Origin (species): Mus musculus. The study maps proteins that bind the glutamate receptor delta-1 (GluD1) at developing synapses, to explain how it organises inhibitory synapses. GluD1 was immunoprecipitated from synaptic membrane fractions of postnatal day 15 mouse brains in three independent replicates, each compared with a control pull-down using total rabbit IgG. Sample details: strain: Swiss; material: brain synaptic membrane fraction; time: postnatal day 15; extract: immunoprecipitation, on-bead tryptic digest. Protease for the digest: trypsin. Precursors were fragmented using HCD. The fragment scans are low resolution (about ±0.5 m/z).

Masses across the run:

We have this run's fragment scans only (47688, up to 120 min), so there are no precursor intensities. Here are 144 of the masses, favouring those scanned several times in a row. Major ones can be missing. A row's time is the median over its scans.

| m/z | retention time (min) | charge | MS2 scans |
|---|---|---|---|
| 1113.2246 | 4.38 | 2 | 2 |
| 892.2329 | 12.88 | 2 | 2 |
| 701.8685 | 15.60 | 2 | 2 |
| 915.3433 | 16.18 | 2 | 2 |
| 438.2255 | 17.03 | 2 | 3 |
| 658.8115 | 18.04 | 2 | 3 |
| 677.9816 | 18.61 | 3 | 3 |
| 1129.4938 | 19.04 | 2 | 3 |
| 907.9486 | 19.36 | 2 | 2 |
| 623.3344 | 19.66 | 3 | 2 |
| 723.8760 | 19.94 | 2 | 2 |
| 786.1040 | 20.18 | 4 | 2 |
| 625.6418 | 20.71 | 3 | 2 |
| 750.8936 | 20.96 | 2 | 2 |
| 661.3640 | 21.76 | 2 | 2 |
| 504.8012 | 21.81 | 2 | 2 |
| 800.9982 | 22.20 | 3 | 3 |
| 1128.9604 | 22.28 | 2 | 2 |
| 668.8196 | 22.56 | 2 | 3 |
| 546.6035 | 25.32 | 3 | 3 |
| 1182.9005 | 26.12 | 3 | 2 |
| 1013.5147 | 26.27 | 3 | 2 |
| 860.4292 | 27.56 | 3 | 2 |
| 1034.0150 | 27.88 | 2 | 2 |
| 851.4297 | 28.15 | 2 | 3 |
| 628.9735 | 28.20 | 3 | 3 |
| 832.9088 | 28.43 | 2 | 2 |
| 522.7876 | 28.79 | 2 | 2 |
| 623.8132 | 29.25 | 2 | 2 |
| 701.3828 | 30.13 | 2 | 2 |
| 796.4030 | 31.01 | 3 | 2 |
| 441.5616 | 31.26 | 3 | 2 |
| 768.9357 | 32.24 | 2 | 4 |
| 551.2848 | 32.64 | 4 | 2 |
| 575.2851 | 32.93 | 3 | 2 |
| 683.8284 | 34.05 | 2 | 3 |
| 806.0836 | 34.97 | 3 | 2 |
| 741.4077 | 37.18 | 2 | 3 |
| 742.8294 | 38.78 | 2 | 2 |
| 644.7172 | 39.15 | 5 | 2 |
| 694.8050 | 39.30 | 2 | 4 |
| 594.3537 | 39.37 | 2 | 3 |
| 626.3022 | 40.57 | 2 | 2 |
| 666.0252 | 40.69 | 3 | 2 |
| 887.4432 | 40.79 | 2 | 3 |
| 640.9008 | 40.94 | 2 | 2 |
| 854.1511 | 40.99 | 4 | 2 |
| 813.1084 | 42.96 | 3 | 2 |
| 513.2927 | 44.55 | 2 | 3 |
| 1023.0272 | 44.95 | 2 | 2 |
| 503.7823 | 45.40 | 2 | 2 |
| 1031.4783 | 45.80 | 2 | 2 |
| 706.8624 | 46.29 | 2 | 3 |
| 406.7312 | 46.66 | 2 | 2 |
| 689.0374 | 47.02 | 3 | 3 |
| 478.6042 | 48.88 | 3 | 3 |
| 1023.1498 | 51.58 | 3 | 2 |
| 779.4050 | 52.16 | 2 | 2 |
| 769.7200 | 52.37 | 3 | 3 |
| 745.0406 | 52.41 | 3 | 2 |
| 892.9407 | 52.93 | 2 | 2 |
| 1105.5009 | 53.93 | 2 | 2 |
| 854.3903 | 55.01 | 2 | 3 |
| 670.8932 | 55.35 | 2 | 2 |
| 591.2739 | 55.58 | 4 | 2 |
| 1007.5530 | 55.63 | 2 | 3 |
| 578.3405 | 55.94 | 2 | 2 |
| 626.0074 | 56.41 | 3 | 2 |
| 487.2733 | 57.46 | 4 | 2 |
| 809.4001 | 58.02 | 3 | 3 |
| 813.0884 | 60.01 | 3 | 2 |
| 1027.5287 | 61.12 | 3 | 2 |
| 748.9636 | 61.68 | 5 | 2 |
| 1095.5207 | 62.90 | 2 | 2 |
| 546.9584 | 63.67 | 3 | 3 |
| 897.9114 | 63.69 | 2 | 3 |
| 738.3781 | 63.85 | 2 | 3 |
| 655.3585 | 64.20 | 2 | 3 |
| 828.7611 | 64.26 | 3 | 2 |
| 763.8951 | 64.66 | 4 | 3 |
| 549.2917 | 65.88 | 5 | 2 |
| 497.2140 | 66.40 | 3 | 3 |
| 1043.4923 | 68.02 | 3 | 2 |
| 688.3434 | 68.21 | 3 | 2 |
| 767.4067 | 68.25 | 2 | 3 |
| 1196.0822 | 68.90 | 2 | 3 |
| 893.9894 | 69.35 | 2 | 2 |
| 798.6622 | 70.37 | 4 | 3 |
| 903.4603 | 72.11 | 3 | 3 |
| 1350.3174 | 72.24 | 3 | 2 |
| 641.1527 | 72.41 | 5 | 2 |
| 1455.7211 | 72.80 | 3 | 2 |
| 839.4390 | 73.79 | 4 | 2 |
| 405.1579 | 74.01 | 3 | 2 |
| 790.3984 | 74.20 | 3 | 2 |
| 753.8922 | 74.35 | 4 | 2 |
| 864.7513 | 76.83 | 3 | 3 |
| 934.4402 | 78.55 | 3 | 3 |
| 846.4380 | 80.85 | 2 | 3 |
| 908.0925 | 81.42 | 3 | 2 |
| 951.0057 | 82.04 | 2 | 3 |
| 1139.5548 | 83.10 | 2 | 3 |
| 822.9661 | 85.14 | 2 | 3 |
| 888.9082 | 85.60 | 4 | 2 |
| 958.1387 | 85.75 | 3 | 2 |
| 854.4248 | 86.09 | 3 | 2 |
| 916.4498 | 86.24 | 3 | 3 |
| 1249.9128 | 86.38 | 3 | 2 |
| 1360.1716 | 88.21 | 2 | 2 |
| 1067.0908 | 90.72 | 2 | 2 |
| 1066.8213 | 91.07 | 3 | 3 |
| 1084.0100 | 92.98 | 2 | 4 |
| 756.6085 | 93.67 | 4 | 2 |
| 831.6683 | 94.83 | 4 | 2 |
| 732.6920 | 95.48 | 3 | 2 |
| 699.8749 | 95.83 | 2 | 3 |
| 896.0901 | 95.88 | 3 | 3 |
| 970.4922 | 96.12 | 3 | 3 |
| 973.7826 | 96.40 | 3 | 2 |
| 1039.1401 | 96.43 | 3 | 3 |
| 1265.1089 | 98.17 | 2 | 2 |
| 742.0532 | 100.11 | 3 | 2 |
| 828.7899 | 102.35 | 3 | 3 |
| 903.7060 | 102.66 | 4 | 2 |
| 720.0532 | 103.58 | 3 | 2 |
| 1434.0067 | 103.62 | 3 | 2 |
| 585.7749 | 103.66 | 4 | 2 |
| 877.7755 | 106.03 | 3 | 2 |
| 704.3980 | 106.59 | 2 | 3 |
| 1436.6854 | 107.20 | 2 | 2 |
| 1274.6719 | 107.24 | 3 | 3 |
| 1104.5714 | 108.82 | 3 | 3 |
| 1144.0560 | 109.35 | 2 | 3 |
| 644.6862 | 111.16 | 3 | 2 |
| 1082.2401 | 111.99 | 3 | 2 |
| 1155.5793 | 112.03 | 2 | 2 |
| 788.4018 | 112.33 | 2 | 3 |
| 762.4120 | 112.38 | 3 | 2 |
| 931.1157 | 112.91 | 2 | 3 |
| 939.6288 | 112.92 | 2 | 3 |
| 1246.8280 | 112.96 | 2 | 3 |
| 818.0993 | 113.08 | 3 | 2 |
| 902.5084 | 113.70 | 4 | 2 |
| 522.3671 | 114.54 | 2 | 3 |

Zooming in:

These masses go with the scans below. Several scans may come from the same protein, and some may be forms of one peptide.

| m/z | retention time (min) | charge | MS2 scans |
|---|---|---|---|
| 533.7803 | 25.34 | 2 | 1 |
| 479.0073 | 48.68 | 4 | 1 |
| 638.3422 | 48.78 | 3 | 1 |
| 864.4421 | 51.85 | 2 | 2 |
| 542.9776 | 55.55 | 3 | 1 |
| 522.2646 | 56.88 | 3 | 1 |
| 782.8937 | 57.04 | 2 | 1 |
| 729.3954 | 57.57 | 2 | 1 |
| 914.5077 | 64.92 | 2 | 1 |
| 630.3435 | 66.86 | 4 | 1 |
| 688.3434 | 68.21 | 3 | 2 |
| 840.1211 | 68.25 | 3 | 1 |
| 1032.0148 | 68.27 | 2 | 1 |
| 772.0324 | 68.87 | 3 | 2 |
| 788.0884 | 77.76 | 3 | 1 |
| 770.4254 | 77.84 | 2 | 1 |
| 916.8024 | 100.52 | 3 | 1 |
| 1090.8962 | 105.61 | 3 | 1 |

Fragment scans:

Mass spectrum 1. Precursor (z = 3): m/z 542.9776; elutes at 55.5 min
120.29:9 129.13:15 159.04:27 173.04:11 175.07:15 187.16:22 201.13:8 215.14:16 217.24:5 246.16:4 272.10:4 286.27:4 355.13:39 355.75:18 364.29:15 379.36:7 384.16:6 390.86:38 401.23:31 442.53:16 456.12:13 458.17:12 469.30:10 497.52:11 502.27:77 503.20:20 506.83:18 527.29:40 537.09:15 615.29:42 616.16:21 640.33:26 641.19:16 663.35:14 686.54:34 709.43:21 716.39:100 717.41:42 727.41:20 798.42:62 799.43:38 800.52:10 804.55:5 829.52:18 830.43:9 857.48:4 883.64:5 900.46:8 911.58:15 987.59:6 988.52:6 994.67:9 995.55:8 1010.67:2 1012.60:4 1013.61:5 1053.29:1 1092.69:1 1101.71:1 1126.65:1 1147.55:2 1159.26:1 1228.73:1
Labelled peaks: 175.07 = y1; 401.23 = y3; 201.13 = y3^2; 502.27 = y4; 615.29 = y5; 716.39 = y6; 829.52 = y7; 900.46 = y8; 987.59 = y9; 527.29 = b5; 640.33 = b6; 727.41 = b7; 364.29 = b7^2; 798.42 = b8; 911.58 = b9; 1012.60 = b10; 506.83 = b10^2; 286.27 = y2-18; 384.16 = y3-17; 709.43 = b7-18; 355.13 = b7-18^2; 390.86 = b8-18^2; 129.13 = a1; 456.12 = b4 or b9^2; 537.09 = prec-18^3; 503.20 = y4 iso1; 616.16 = y5 iso1; 717.41 = y6 iso1; 799.43 = b8 iso1; 830.43 = y7 iso1
Ranked matches:
1. RADLAISAITITPER - 99%
From: Glutamate receptor ionotropic, delta-1 (Grid1, Q61627)

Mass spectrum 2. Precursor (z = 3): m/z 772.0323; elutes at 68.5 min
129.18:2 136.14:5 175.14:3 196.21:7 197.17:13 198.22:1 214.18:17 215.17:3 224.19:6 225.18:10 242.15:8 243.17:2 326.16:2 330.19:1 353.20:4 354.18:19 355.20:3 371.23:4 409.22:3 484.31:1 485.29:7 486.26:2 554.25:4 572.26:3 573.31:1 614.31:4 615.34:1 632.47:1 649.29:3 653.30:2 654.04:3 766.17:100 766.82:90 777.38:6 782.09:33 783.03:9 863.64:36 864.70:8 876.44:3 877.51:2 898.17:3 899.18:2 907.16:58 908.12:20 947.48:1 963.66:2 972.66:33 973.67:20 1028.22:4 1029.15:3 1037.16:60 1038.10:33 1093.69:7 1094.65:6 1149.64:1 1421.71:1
Labelled peaks: 175.14 = y1; 614.31 = y4; 777.38 = y5; 876.44 = y6; 947.48 = y7; 1149.64 = y9; 653.30 = y10^2; 782.09 = y13^2; 863.64 = y14^2; 907.16 = y15^2; 972.66 = y16^2; 1037.16 = y17^2; 1093.69 = y18^2; 242.15 = b2; 371.23 = b3; 898.17 = y15-18^2; 963.66 = y16-18^2; 1028.22 = y17-18^2; 224.19 = b2-18; 225.18 = b2-17; 353.20 = b3-18; 354.18 = b3-17; 572.26 = b5-17; 214.18 = a2; 766.17 = prec-18^3; 136.14 = imm(Y); 355.20 = b3-17 iso1; 573.31 = b5-17 iso1; 615.34 = y4 iso1; 877.51 = y6 iso1
Ranked matches:
1. QLEMSYGTVRDSAVYEYFR - 99%
From: Glutamate receptor ionotropic, delta-1 (Grid1, Q61627)

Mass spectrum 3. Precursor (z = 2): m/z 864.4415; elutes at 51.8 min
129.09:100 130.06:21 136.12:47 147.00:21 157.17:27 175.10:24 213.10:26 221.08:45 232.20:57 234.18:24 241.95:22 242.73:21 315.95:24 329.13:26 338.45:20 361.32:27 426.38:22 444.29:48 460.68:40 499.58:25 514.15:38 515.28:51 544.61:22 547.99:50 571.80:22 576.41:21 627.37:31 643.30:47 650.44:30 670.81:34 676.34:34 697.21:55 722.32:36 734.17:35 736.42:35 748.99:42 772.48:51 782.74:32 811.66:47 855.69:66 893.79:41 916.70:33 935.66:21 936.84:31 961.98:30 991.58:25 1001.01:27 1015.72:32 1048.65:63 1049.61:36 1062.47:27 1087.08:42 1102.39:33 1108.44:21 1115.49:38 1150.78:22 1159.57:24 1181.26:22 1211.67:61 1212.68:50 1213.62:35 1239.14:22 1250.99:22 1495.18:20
Labelled peaks: 175.10 = y1; 232.20 = y2; 444.29 = y4; 515.28 = y5; 643.30 = y6; 1048.65 = y9; 1211.67 = y10; 772.48 = y13^2; 748.99 = b13^2; 329.13 = y3-18; 361.32 = a4; 157.17 = a2 or y1-18; 855.69 = prec-18^2; 136.12 = imm(Y); 1049.61 = y9 iso1; 1212.68 = y10 iso1
Ranked matches:
1. ALGFKYEIYQAPDGR - 99%
From: Glutamate receptor ionotropic, delta-1 (Grid1, Q61627)

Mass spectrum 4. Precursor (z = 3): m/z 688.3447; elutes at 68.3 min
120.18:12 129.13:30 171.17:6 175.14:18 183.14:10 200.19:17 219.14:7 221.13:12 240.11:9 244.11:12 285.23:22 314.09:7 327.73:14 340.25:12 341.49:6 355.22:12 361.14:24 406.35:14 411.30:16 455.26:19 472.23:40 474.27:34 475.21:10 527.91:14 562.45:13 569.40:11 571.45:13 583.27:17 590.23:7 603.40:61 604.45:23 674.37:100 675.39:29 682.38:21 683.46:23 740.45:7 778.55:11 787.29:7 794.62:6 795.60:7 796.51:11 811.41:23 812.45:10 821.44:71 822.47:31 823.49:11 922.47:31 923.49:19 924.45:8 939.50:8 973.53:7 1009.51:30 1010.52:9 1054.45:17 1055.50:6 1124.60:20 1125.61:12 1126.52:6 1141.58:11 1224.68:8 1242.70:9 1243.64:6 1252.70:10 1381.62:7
Labelled peaks: 175.14 = y1; 361.14 = y2; 474.27 = y3; 603.40 = y4; 674.37 = y5; 821.44 = y6; 411.30 = y6^2; 922.47 = y7; 1009.51 = y8; 1124.60 = y9; 1252.70 = y10; 1381.62 = y11; 796.51 = y13^2; 200.19 = b2; 129.13 = b3^2; 472.23 = b5; 569.40 = b6; 285.23 = b6^2; 682.38 = b7; 811.41 = b8; 406.35 = b8^2; 939.50 = b9; 1054.45 = b10; 527.91 = b10^2; 1141.58 = b11; 571.45 = b11^2; 1242.70 = b12; 795.60 = b15^2; 183.14 = b2-17; 240.11 = b3-17; 340.25 = b4-18; 455.26 = b5-17; 562.45 = b11-18^2; 1224.68 = b12-18; 475.21 = y3 iso1; 604.45 = y4 iso1; 675.39 = y5 iso1; 812.45 = b8 iso1; 822.47 = y6 iso1; 923.49 = y7 iso1; 1010.52 = y8 iso1; 1055.50 = b10 iso1; 1125.61 = y9 iso1; 1243.64 = b12 iso1
Ranked matches:
1. AKGTNPLEQDSTFAELWR - 99%
From: Glutamate receptor ionotropic, delta-1 (Grid1, Q61627)

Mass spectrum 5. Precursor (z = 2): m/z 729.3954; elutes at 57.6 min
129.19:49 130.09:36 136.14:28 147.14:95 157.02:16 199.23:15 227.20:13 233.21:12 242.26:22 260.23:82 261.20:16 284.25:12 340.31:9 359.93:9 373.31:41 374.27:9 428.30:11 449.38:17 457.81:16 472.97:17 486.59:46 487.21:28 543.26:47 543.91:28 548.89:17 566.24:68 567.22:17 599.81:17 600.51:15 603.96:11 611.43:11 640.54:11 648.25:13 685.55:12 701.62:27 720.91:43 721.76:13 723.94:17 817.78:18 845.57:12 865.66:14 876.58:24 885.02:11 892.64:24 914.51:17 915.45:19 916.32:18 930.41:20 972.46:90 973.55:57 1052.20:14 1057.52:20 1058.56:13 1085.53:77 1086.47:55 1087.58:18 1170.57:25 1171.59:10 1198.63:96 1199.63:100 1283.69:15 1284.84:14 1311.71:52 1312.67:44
Labelled peaks: 147.14 = y1; 260.23 = y2; 373.31 = y3; 892.64 = y8; 566.24 = b4; 915.45 = b7; 972.46 = b8; 1085.53 = b9; 1198.63 = b10; 599.81 = b10^2; 1311.71 = b11; 242.26 = y2-18; 129.19 = a1; 1057.52 = a9; 486.59 = y4 or b8^2; 543.26 = b9^2 or y5; 1283.69 = y11-18 or a11; 136.14 = imm(Y); 374.27 = y3 iso1; 567.22 = b4 iso1; 973.55 = b8 iso1; 1086.47 = b9 iso1; 1312.67 = b11 iso1
Ranked matches:
1. RYMDYSVGILIK - 99%
From: Glutamate receptor ionotropic, delta-1 (Grid1, Q61627)

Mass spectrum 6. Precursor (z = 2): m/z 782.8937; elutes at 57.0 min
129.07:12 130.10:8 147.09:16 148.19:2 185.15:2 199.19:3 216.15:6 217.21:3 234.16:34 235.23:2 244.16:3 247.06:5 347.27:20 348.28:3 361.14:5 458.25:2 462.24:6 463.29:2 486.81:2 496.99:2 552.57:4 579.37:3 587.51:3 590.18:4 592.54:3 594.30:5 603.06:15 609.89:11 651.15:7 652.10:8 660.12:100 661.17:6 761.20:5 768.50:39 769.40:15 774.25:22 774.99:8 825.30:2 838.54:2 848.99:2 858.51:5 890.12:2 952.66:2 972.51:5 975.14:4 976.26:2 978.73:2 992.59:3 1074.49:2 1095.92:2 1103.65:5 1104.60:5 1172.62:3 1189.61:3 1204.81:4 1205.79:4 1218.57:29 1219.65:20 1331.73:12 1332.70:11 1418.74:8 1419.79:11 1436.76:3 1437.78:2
Labelled peaks: 147.09 = y1; 234.16 = y2; 347.27 = y3; 462.24 = y4; 838.54 = y7; 1204.81 = y10; 603.06 = y10^2; 660.12 = y11^2; 247.06 = b2; 361.14 = b3; 458.25 = b4; 1103.65 = b9; 1218.57 = b10; 609.89 = b10^2; 1331.73 = b11; 1418.74 = b12; 129.07 = y1-18; 216.15 = y2-18; 463.29 = y4 iso1; 1205.79 = y10 iso1; 1219.65 = b10 iso1; 1332.70 = b11 iso1
Ranked matches:
1. MDNPIRTFQDLSK - 99%
From: Glutamate receptor ionotropic, delta-1 (Grid1, Q61627)

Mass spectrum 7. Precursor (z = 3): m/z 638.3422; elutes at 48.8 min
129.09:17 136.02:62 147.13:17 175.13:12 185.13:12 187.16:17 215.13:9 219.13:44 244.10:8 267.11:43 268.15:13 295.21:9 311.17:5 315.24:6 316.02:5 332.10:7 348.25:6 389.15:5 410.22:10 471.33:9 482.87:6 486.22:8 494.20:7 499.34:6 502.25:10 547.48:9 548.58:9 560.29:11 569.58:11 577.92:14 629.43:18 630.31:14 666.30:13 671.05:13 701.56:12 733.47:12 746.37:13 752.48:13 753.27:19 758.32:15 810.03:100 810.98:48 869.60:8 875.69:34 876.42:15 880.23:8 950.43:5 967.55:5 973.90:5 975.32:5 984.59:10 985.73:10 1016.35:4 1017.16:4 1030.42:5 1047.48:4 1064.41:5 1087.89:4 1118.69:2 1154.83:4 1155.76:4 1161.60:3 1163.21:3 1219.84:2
Labelled peaks: 147.13 = y1; 502.25 = y4; 758.32 = y6; 984.59 = y8; 1154.83 = y10; 577.92 = y10^2; 671.05 = y12^2; 752.48 = y13^2; 810.03 = y14^2; 875.69 = y15^2; 295.21 = b2; 410.22 = b3; 471.33 = b12^3; 129.09 = y1-18; 967.55 = y8-17; 267.11 = a2; 746.37 = b13-17^2 or b13-18^2; 136.02 = imm(Y)
Ranked matches:
1. YMDYSVGILIKKPEEK - 99%
From: Glutamate receptor ionotropic, delta-1 (Grid1, Q61627)

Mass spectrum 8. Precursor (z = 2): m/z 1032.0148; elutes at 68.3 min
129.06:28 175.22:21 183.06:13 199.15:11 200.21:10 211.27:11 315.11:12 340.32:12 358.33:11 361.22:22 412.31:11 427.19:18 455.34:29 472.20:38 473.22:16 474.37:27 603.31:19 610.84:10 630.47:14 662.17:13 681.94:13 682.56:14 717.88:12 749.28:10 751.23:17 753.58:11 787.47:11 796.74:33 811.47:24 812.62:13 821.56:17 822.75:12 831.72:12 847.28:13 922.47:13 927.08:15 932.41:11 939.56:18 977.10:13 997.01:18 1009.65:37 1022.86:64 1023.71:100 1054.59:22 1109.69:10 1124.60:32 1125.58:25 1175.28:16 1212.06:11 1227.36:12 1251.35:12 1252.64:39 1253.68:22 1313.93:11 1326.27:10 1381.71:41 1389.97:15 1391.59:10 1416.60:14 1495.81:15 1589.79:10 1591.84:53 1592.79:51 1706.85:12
The same neutral mass as scan 4, in a different charge state and at about the same time. Recurring here: that scan's y4, y6, y7, y8, y9, y10, y11 and y13^2.
Labelled peaks: 175.22 = y1; 361.22 = y2; 474.37 = y3; 603.31 = y4; 821.56 = y6; 922.47 = y7; 1009.65 = y8; 1124.60 = y9; 1252.64 = y10; 1381.71 = y11; 1591.84 = y13; 796.74 = y13^2; 932.41 = y16^2; 200.21 = b2; 358.33 = b4; 472.20 = b5; 811.47 = b8; 939.56 = b9; 1054.59 = b10; 1589.79 = b15; 340.32 = b4-18; 455.34 = b5-17; 682.56 = b7 or y11-18^2; 1022.86 = prec-18^2; 473.22 = b5 iso1; 812.62 = b8 iso1; 1125.58 = y9 iso1; 1253.68 = y10 iso1; 1592.79 = y13 iso1
Ranked matches:
1. AKGTNPLEQDSTFAELWR - 99%
From: Glutamate receptor ionotropic, delta-1 (Grid1, Q61627)

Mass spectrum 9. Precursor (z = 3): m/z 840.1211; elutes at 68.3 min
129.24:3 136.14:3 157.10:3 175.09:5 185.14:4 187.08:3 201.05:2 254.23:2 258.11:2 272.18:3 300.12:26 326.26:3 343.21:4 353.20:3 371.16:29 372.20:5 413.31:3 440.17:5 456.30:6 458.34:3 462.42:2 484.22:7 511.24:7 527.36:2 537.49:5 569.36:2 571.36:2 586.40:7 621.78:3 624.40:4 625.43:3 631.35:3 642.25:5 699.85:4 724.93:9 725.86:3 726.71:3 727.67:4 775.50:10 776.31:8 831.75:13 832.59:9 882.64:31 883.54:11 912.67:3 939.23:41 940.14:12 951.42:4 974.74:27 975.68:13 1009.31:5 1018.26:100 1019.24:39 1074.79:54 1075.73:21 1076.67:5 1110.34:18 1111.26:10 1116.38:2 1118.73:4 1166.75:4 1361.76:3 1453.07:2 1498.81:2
Labelled peaks: 175.09 = y1; 537.49 = y4; 724.93 = y12^2; 775.50 = y13^2; 831.75 = y14^2; 882.64 = y15^2; 939.23 = y16^2; 974.74 = y17^2; 1018.26 = y18^2; 1074.79 = y19^2; 1110.34 = y20^2; 1166.75 = y21^2; 187.08 = b2; 300.12 = b3; 371.16 = b4; 484.22 = b5; 571.36 = b6; 642.25 = b7; 157.10 = y1-18; 353.20 = b4-18; 624.40 = b7-18; 272.18 = a3; 343.21 = a4; 456.30 = a5
Ranked matches:
1. ADLAISAITITPERESVVDFSKR - 99%
From: Glutamate receptor ionotropic, delta-1 (Grid1, Q61627)

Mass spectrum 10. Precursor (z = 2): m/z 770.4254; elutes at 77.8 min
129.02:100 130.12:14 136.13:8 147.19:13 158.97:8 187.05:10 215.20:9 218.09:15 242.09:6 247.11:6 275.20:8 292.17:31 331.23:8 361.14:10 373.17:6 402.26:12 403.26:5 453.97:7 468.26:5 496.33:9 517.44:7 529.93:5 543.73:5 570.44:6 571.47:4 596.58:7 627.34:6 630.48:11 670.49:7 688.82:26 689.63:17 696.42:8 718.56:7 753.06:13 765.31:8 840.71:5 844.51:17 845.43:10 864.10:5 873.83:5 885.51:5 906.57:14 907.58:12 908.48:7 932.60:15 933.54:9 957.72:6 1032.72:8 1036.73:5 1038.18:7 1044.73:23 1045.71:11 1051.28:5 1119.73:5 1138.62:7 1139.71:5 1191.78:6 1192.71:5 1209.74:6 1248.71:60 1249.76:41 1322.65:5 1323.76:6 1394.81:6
Labelled peaks: 147.19 = y1; 218.09 = y2; 402.26 = y4; 517.44 = y5; 630.48 = y6; 844.51 = y8; 957.72 = y9; 1044.73 = y10; 1248.71 = y12; 292.17 = b2; 496.33 = b4; 696.42 = b6; 1138.62 = b10; 1209.74 = b11; 1322.65 = b12; 129.02 = y1-18; 275.20 = b2-17; 468.26 = a4; 331.23 = y3 or b3-18; 845.43 = y8 iso1; 1045.71 = y10 iso1; 1139.71 = b10 iso1; 1249.76 = y12 iso1
Ranked matches:
1. YKGFSIDVLDALAK - 99%
From: Glutamate receptor ionotropic, delta-1 (Grid1, Q61627)

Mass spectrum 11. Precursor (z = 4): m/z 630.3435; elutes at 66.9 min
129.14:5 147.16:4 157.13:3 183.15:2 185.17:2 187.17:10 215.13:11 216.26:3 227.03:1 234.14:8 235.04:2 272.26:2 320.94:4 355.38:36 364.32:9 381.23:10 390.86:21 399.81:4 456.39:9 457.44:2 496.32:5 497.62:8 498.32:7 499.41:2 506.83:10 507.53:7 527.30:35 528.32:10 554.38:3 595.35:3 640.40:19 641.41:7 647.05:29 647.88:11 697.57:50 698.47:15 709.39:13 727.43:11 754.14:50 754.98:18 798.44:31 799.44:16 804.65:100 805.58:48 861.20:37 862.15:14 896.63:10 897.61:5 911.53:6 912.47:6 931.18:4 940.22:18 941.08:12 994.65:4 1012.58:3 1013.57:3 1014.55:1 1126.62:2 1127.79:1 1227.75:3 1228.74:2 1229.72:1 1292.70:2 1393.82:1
Relative to scan 1, this peptide measures about 891.43 Da heavier. Recurring here: that scan's b5, b6, b7, b7^2, b8, b9, b10 and b10^2. Shifted by that mass, divided by the ion's charge: scan 1's y3 to 1292.70 (y11 here), y3^2 to 647.05 (y11^2 here).
Labelled peaks: 147.16 = y1; 234.14 = y2; 381.23 = y3; 496.32 = y4; 595.35 = y5; 1292.70 = y11; 647.05 = y11^2; 697.57 = y12^2; 754.14 = y13^2; 804.65 = y14^2; 861.20 = y15^2; 896.63 = y16^2; 940.22 = y17^2; 527.30 = b5; 640.40 = b6; 320.94 = b6^2; 727.43 = b7; 364.32 = b7^2; 798.44 = b8; 399.81 = b8^2; 911.53 = b9; 1012.58 = b10; 506.83 = b10^2; 931.18 = y17-18^2; 709.39 = b7-18; 355.38 = b7-18^2; 994.65 = b10-18; 554.38 = b11-18^2; 456.39 = b9^2 or b4; 528.32 = b5 iso1; 641.41 = b6 iso1; 799.44 = b8 iso1
Ranked matches:
1. RADLAISAITITPERESVVDFSK - 99%
From: Glutamate receptor ionotropic, delta-1 (Grid1, Q61627)

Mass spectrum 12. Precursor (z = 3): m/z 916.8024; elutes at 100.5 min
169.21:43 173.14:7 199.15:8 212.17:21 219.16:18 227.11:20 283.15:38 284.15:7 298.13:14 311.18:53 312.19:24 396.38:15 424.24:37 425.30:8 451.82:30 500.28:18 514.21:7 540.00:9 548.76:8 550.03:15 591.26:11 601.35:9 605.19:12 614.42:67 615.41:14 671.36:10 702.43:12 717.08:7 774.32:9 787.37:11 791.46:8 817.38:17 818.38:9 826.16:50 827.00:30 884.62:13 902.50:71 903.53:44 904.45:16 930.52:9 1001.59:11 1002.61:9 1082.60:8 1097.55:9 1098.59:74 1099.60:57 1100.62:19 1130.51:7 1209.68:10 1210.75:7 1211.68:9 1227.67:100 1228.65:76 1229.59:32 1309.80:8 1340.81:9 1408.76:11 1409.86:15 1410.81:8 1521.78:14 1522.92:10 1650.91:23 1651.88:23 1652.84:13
Labelled peaks: 219.16 = y2; 514.21 = y5; 601.35 = y6; 702.43 = y7; 817.38 = y8; 930.52 = y9; 1001.59 = y10; 1130.51 = y11; 1227.67 = y12; 614.42 = y12^2; 1340.81 = y13; 1650.91 = y17; 826.16 = y17^2; 199.15 = b2; 774.32 = b7; 902.50 = b8; 451.82 = b8^2; 500.28 = b9^2; 1098.59 = b10; 550.03 = b10^2; 1309.80 = b13; 1408.76 = b14; 1521.78 = b15; 1209.68 = y12-18; 818.38 = y8 iso1; 903.53 = b8 iso1; 1002.61 = y10 iso1; 1099.60 = b10 iso1; 1210.75 = y12-18 iso1; 1228.65 = y12 iso1; 1522.92 = b15 iso1; 1651.88 = y17 iso1
Ranked matches:
1. TPIPMSFQPVPGGVLPEALDTSHGTSI - 99%
From: Glutamate receptor ionotropic, delta-1 (Grid1, Q61627)

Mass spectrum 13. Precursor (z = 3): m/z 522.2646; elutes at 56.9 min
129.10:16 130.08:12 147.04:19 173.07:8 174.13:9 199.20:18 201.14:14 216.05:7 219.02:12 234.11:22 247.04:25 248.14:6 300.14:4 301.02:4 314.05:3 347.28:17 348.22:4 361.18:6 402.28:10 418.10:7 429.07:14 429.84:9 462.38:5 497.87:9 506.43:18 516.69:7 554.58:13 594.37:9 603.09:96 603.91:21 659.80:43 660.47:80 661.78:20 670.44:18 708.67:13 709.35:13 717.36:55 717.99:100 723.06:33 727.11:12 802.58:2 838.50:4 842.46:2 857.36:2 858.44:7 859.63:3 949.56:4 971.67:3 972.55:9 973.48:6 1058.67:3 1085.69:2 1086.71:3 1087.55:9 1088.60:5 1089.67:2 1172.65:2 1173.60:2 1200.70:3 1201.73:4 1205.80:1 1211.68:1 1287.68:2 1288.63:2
Same neutral mass as scan 6, in a different charge state and at about the same time. Shared peaks include scan 6's b3, y1, y2, y3, y4, y7, y10^2 and y11^2.
Labelled peaks: 147.04 = y1; 234.11 = y2; 347.28 = y3; 174.13 = y3^2; 462.38 = y4; 838.50 = y7; 497.87 = y8^2; 554.58 = y9^2; 603.09 = y10^2; 402.28 = y10^3; 659.80 = y11^2; 717.36 = y12^2; 247.04 = b2; 361.18 = b3; 129.10 = y1-18; 216.05 = y2-18; 709.35 = b6-18; 219.02 = a2
Ranked matches:
1. MDNPIRTFQDLSK - 99%
From: Glutamate receptor ionotropic, delta-1 (Grid1, Q61627)

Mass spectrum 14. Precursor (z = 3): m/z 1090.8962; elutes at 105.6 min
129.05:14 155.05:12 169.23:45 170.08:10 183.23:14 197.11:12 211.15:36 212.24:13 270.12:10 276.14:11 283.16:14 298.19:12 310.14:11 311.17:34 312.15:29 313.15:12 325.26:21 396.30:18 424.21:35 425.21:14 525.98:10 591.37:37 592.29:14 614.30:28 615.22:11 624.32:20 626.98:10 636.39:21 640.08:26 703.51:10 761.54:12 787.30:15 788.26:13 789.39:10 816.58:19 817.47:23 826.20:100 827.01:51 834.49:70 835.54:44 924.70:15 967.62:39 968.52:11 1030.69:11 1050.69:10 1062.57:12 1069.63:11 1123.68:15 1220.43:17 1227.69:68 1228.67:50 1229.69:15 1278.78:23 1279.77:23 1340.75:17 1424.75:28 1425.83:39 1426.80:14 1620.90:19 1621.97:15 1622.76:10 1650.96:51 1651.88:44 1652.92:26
Against scan 12, the neutral mass is about 522.28 Da heavier. Shared peaks include scan 12's y8, y12, y12^2, y13, y17 and y17^2. Moved by the same mass, divided by the ion's charge: scan 12's b8 to 1424.75 (b13 here), b9^2 to 761.54 (b14^2 here), b10 to 1620.90 (b15 here).
Labelled peaks: 817.47 = y8; 1227.69 = y12; 614.30 = y12^2; 1340.75 = y13; 1650.96 = y17; 826.20 = y17^2; 624.32 = b6; 834.49 = b8; 1062.57 = b10; 1424.75 = b13; 761.54 = b14^2; 1620.90 = b15; 703.51 = b7-18; 816.58 = b8-18; 1278.78 = b12-18; 835.54 = b8 iso1; 1228.67 = y12 iso1; 1621.97 = b15 iso1; 1651.88 = y17 iso1
Ranked matches:
1. [Gln->pyro-Glu]-QSPVKTPIPMSFQPVPGGVLPEALDTSHGTSI - 90%
From: Glutamate receptor ionotropic, delta-1 (Grid1, Q61627)

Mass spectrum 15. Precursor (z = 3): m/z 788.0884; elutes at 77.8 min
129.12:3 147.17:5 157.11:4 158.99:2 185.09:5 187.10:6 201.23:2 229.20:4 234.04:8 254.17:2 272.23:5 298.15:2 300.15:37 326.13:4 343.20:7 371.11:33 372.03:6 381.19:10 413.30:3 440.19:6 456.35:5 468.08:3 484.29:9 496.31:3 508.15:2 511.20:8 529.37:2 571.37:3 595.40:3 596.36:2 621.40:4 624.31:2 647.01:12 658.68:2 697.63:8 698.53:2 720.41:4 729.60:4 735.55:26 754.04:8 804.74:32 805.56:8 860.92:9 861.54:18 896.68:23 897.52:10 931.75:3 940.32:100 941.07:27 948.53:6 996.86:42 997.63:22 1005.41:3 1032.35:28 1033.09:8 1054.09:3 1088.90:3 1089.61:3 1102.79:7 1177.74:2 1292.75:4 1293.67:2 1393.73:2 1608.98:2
Compared with scan 9, this peptide measures about 156.10 Da lighter. Recurring here: that scan's b2, b3, b4, b5 and b6. Moved by the same mass, divided by the ion's charge: that scan's y4 to 381.19 (y3 here), y12^2 to 647.01 (y11^2 here), y13^2 to 697.63 (y12^2 here), y14^2 to 754.04 (y13^2 here), y15^2 to 804.74 (y14^2 here).
Labelled peaks: 147.17 = y1; 234.04 = y2; 381.19 = y3; 496.31 = y4; 595.40 = y5; 298.15 = y5^2; 1292.75 = y11; 647.01 = y11^2; 1393.73 = y12; 697.63 = y12^2; 754.04 = y13^2; 804.74 = y14^2; 860.92 = y15^2; 896.68 = y16^2; 940.32 = y17^2; 996.86 = y18^2; 1032.35 = y19^2; 187.10 = b2; 300.15 = b3; 371.11 = b4; 484.29 = b5; 571.37 = b6; 129.12 = y1-18; 624.31 = b7-18; 158.99 = a2; 272.23 = a3; 343.20 = a4; 372.03 = b4 iso1; 1293.67 = y11 iso1
Ranked matches:
1. ADLAISAITITPERESVVDFSK - 99%
From: Glutamate receptor ionotropic, delta-1 (Grid1, Q61627)

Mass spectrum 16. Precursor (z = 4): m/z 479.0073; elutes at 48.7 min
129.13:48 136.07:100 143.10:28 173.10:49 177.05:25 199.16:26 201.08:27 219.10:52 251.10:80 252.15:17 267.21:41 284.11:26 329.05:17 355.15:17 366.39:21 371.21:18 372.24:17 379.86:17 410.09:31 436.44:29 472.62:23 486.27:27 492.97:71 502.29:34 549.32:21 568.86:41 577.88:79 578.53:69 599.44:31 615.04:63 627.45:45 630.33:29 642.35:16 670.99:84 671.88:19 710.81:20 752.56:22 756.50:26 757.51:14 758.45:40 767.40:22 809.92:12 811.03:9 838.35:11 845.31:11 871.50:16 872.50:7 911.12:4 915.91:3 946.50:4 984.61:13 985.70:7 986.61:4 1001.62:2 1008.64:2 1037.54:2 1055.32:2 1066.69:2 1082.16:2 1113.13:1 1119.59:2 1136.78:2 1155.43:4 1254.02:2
The same neutral mass as scan 7, at another charge and at about the same time. Shared peaks include scan 7's b3, y4, y6, y8, y10^2, y12^2, y13^2 and y14^2.
Labelled peaks: 502.29 = y4; 630.33 = y5; 758.45 = y6; 871.50 = y7; 436.44 = y7^2; 984.61 = y8; 492.97 = y8^2; 329.05 = y8^3; 549.32 = y9^2; 577.88 = y10^2; 627.45 = y11^2; 670.99 = y12^2; 752.56 = y13^2; 809.92 = y14^2; 410.09 = b3; 1155.43 = b10; 578.53 = b10^2; 129.13 = y1-18; 267.21 = a2; 379.86 = y6^2 or y10-18^3; 642.35 = b11^2 or b5-18; 136.07 = imm(Y); 872.50 = y7 iso1; 985.70 = y8 iso1
Ranked matches:
1. YMDYSVGILIKKPEEK - 99%
From: Glutamate receptor ionotropic, delta-1 (Grid1, Q61627)

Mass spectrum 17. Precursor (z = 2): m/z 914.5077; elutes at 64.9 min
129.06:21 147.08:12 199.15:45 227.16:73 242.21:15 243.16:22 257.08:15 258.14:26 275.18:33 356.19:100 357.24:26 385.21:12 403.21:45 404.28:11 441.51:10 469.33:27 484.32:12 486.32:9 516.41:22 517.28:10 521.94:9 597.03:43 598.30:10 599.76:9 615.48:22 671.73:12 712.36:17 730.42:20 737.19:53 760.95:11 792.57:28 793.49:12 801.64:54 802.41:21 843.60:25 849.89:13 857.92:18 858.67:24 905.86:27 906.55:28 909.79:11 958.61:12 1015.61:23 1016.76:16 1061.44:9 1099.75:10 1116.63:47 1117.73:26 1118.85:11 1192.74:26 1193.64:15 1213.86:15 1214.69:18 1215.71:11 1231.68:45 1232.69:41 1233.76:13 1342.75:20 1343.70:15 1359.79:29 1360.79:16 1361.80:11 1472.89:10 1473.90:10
Labelled peaks: 147.08 = y1; 275.18 = y2; 403.21 = y3; 516.41 = y4; 615.48 = y5; 730.42 = y6; 843.60 = y7; 958.61 = y8; 1015.61 = y9; 1116.63 = y10; 1231.68 = y11; 1359.79 = y12; 1472.89 = y13; 737.19 = y13^2; 801.64 = y14^2; 857.92 = y15^2; 227.16 = b2; 356.19 = b3; 469.33 = b4; 712.36 = b6; 258.14 = y2-17; 385.21 = y3-18; 1214.69 = y11-17; 199.15 = a2; 357.24 = b3 iso1; 404.28 = y3 iso1; 1016.76 = y9 iso1; 1117.73 = y10 iso1; 1215.71 = y11-17 iso1; 1232.69 = y11 iso1; 1360.79 = y12 iso1; 1473.90 = y13 iso1
Ranked matches:
1. ILELQDTGDLDVLKQK - 99%
From: Glutamate receptor ionotropic, delta-1 (Grid1, Q61627)

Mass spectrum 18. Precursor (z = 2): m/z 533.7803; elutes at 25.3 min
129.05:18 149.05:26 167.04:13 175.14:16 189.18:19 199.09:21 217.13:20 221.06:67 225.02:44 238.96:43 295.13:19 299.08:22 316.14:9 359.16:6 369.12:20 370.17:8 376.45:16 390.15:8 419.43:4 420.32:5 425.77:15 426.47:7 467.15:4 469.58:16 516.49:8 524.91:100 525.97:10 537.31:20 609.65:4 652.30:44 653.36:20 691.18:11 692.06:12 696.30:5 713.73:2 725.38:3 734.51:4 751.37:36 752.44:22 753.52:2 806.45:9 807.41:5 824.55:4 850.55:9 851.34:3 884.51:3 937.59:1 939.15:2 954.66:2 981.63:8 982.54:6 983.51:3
Labelled peaks: 175.14 = y1; 390.15 = y3; 537.31 = y4; 652.30 = y5; 751.37 = y6; 376.45 = y6^2; 850.55 = y7; 425.77 = y7^2; 937.59 = y8; 469.58 = y8^2; 217.13 = b2; 316.14 = b3; 734.51 = y6-17; 199.09 = b2-18; 299.08 = b3-17; 189.18 = a2; 524.91 = prec-18^2; 653.36 = y5 iso1; 752.44 = y6 iso1
Ranked matches:
1. ESVVDFSKR - 99%
From: Glutamate receptor ionotropic, delta-1 (Grid1, Q61627)

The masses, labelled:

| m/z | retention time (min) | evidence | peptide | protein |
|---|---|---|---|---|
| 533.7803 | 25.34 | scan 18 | ESVVDFSKR | Grid1 |
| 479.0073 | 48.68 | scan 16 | YMDYSVGILIKKPEEK | Grid1 |
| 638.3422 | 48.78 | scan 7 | YMDYSVGILIKKPEEK | Grid1 |
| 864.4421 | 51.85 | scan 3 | ALGFKYEIYQAPDGR | Grid1 |
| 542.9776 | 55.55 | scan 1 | RADLAISAITITPER | Grid1 |
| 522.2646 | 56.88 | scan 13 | MDNPIRTFQDLSK | Grid1 |
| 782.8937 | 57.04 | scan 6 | MDNPIRTFQDLSK | Grid1 |
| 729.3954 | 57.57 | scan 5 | RYMDYSVGILIK | Grid1 |
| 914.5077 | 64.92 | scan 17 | ILELQDTGDLDVLKQK | Grid1 |
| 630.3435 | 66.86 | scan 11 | RADLAISAITITPERESVVDFSK | Grid1 |
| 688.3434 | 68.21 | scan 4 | AKGTNPLEQDSTFAELWR | Grid1 |
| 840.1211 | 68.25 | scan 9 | ADLAISAITITPERESVVDFSKR | Grid1 |
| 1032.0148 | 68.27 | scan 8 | AKGTNPLEQDSTFAELWR | Grid1 |
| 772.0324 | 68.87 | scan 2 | QLEMSYGTVRDSAVYEYFR | Grid1 |
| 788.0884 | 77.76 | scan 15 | ADLAISAITITPERESVVDFSK | Grid1 |
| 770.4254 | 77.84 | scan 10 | YKGFSIDVLDALAK | Grid1 |
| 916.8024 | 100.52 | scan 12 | TPIPMSFQPVPGGVLPEALDTSHGTSI | Grid1 |
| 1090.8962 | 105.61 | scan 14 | [Gln->pyro-Glu]-QSPVKTPIPMSFQPVPGGVLPEALDTSHGTSI | Grid1 |

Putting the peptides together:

- Scans 1, 2, 3, 4, 5, 6, 7, 8, 9, 10, 11, 12, 13, 14, 15, 16, 17 and 18: 15 peptides of Glutamate receptor ionotropic, delta-1 (Grid1, Q61627). These scans cover residues 463-491, 512-551, 661-710, 788-803 and 978-1009 of its 1009 residues.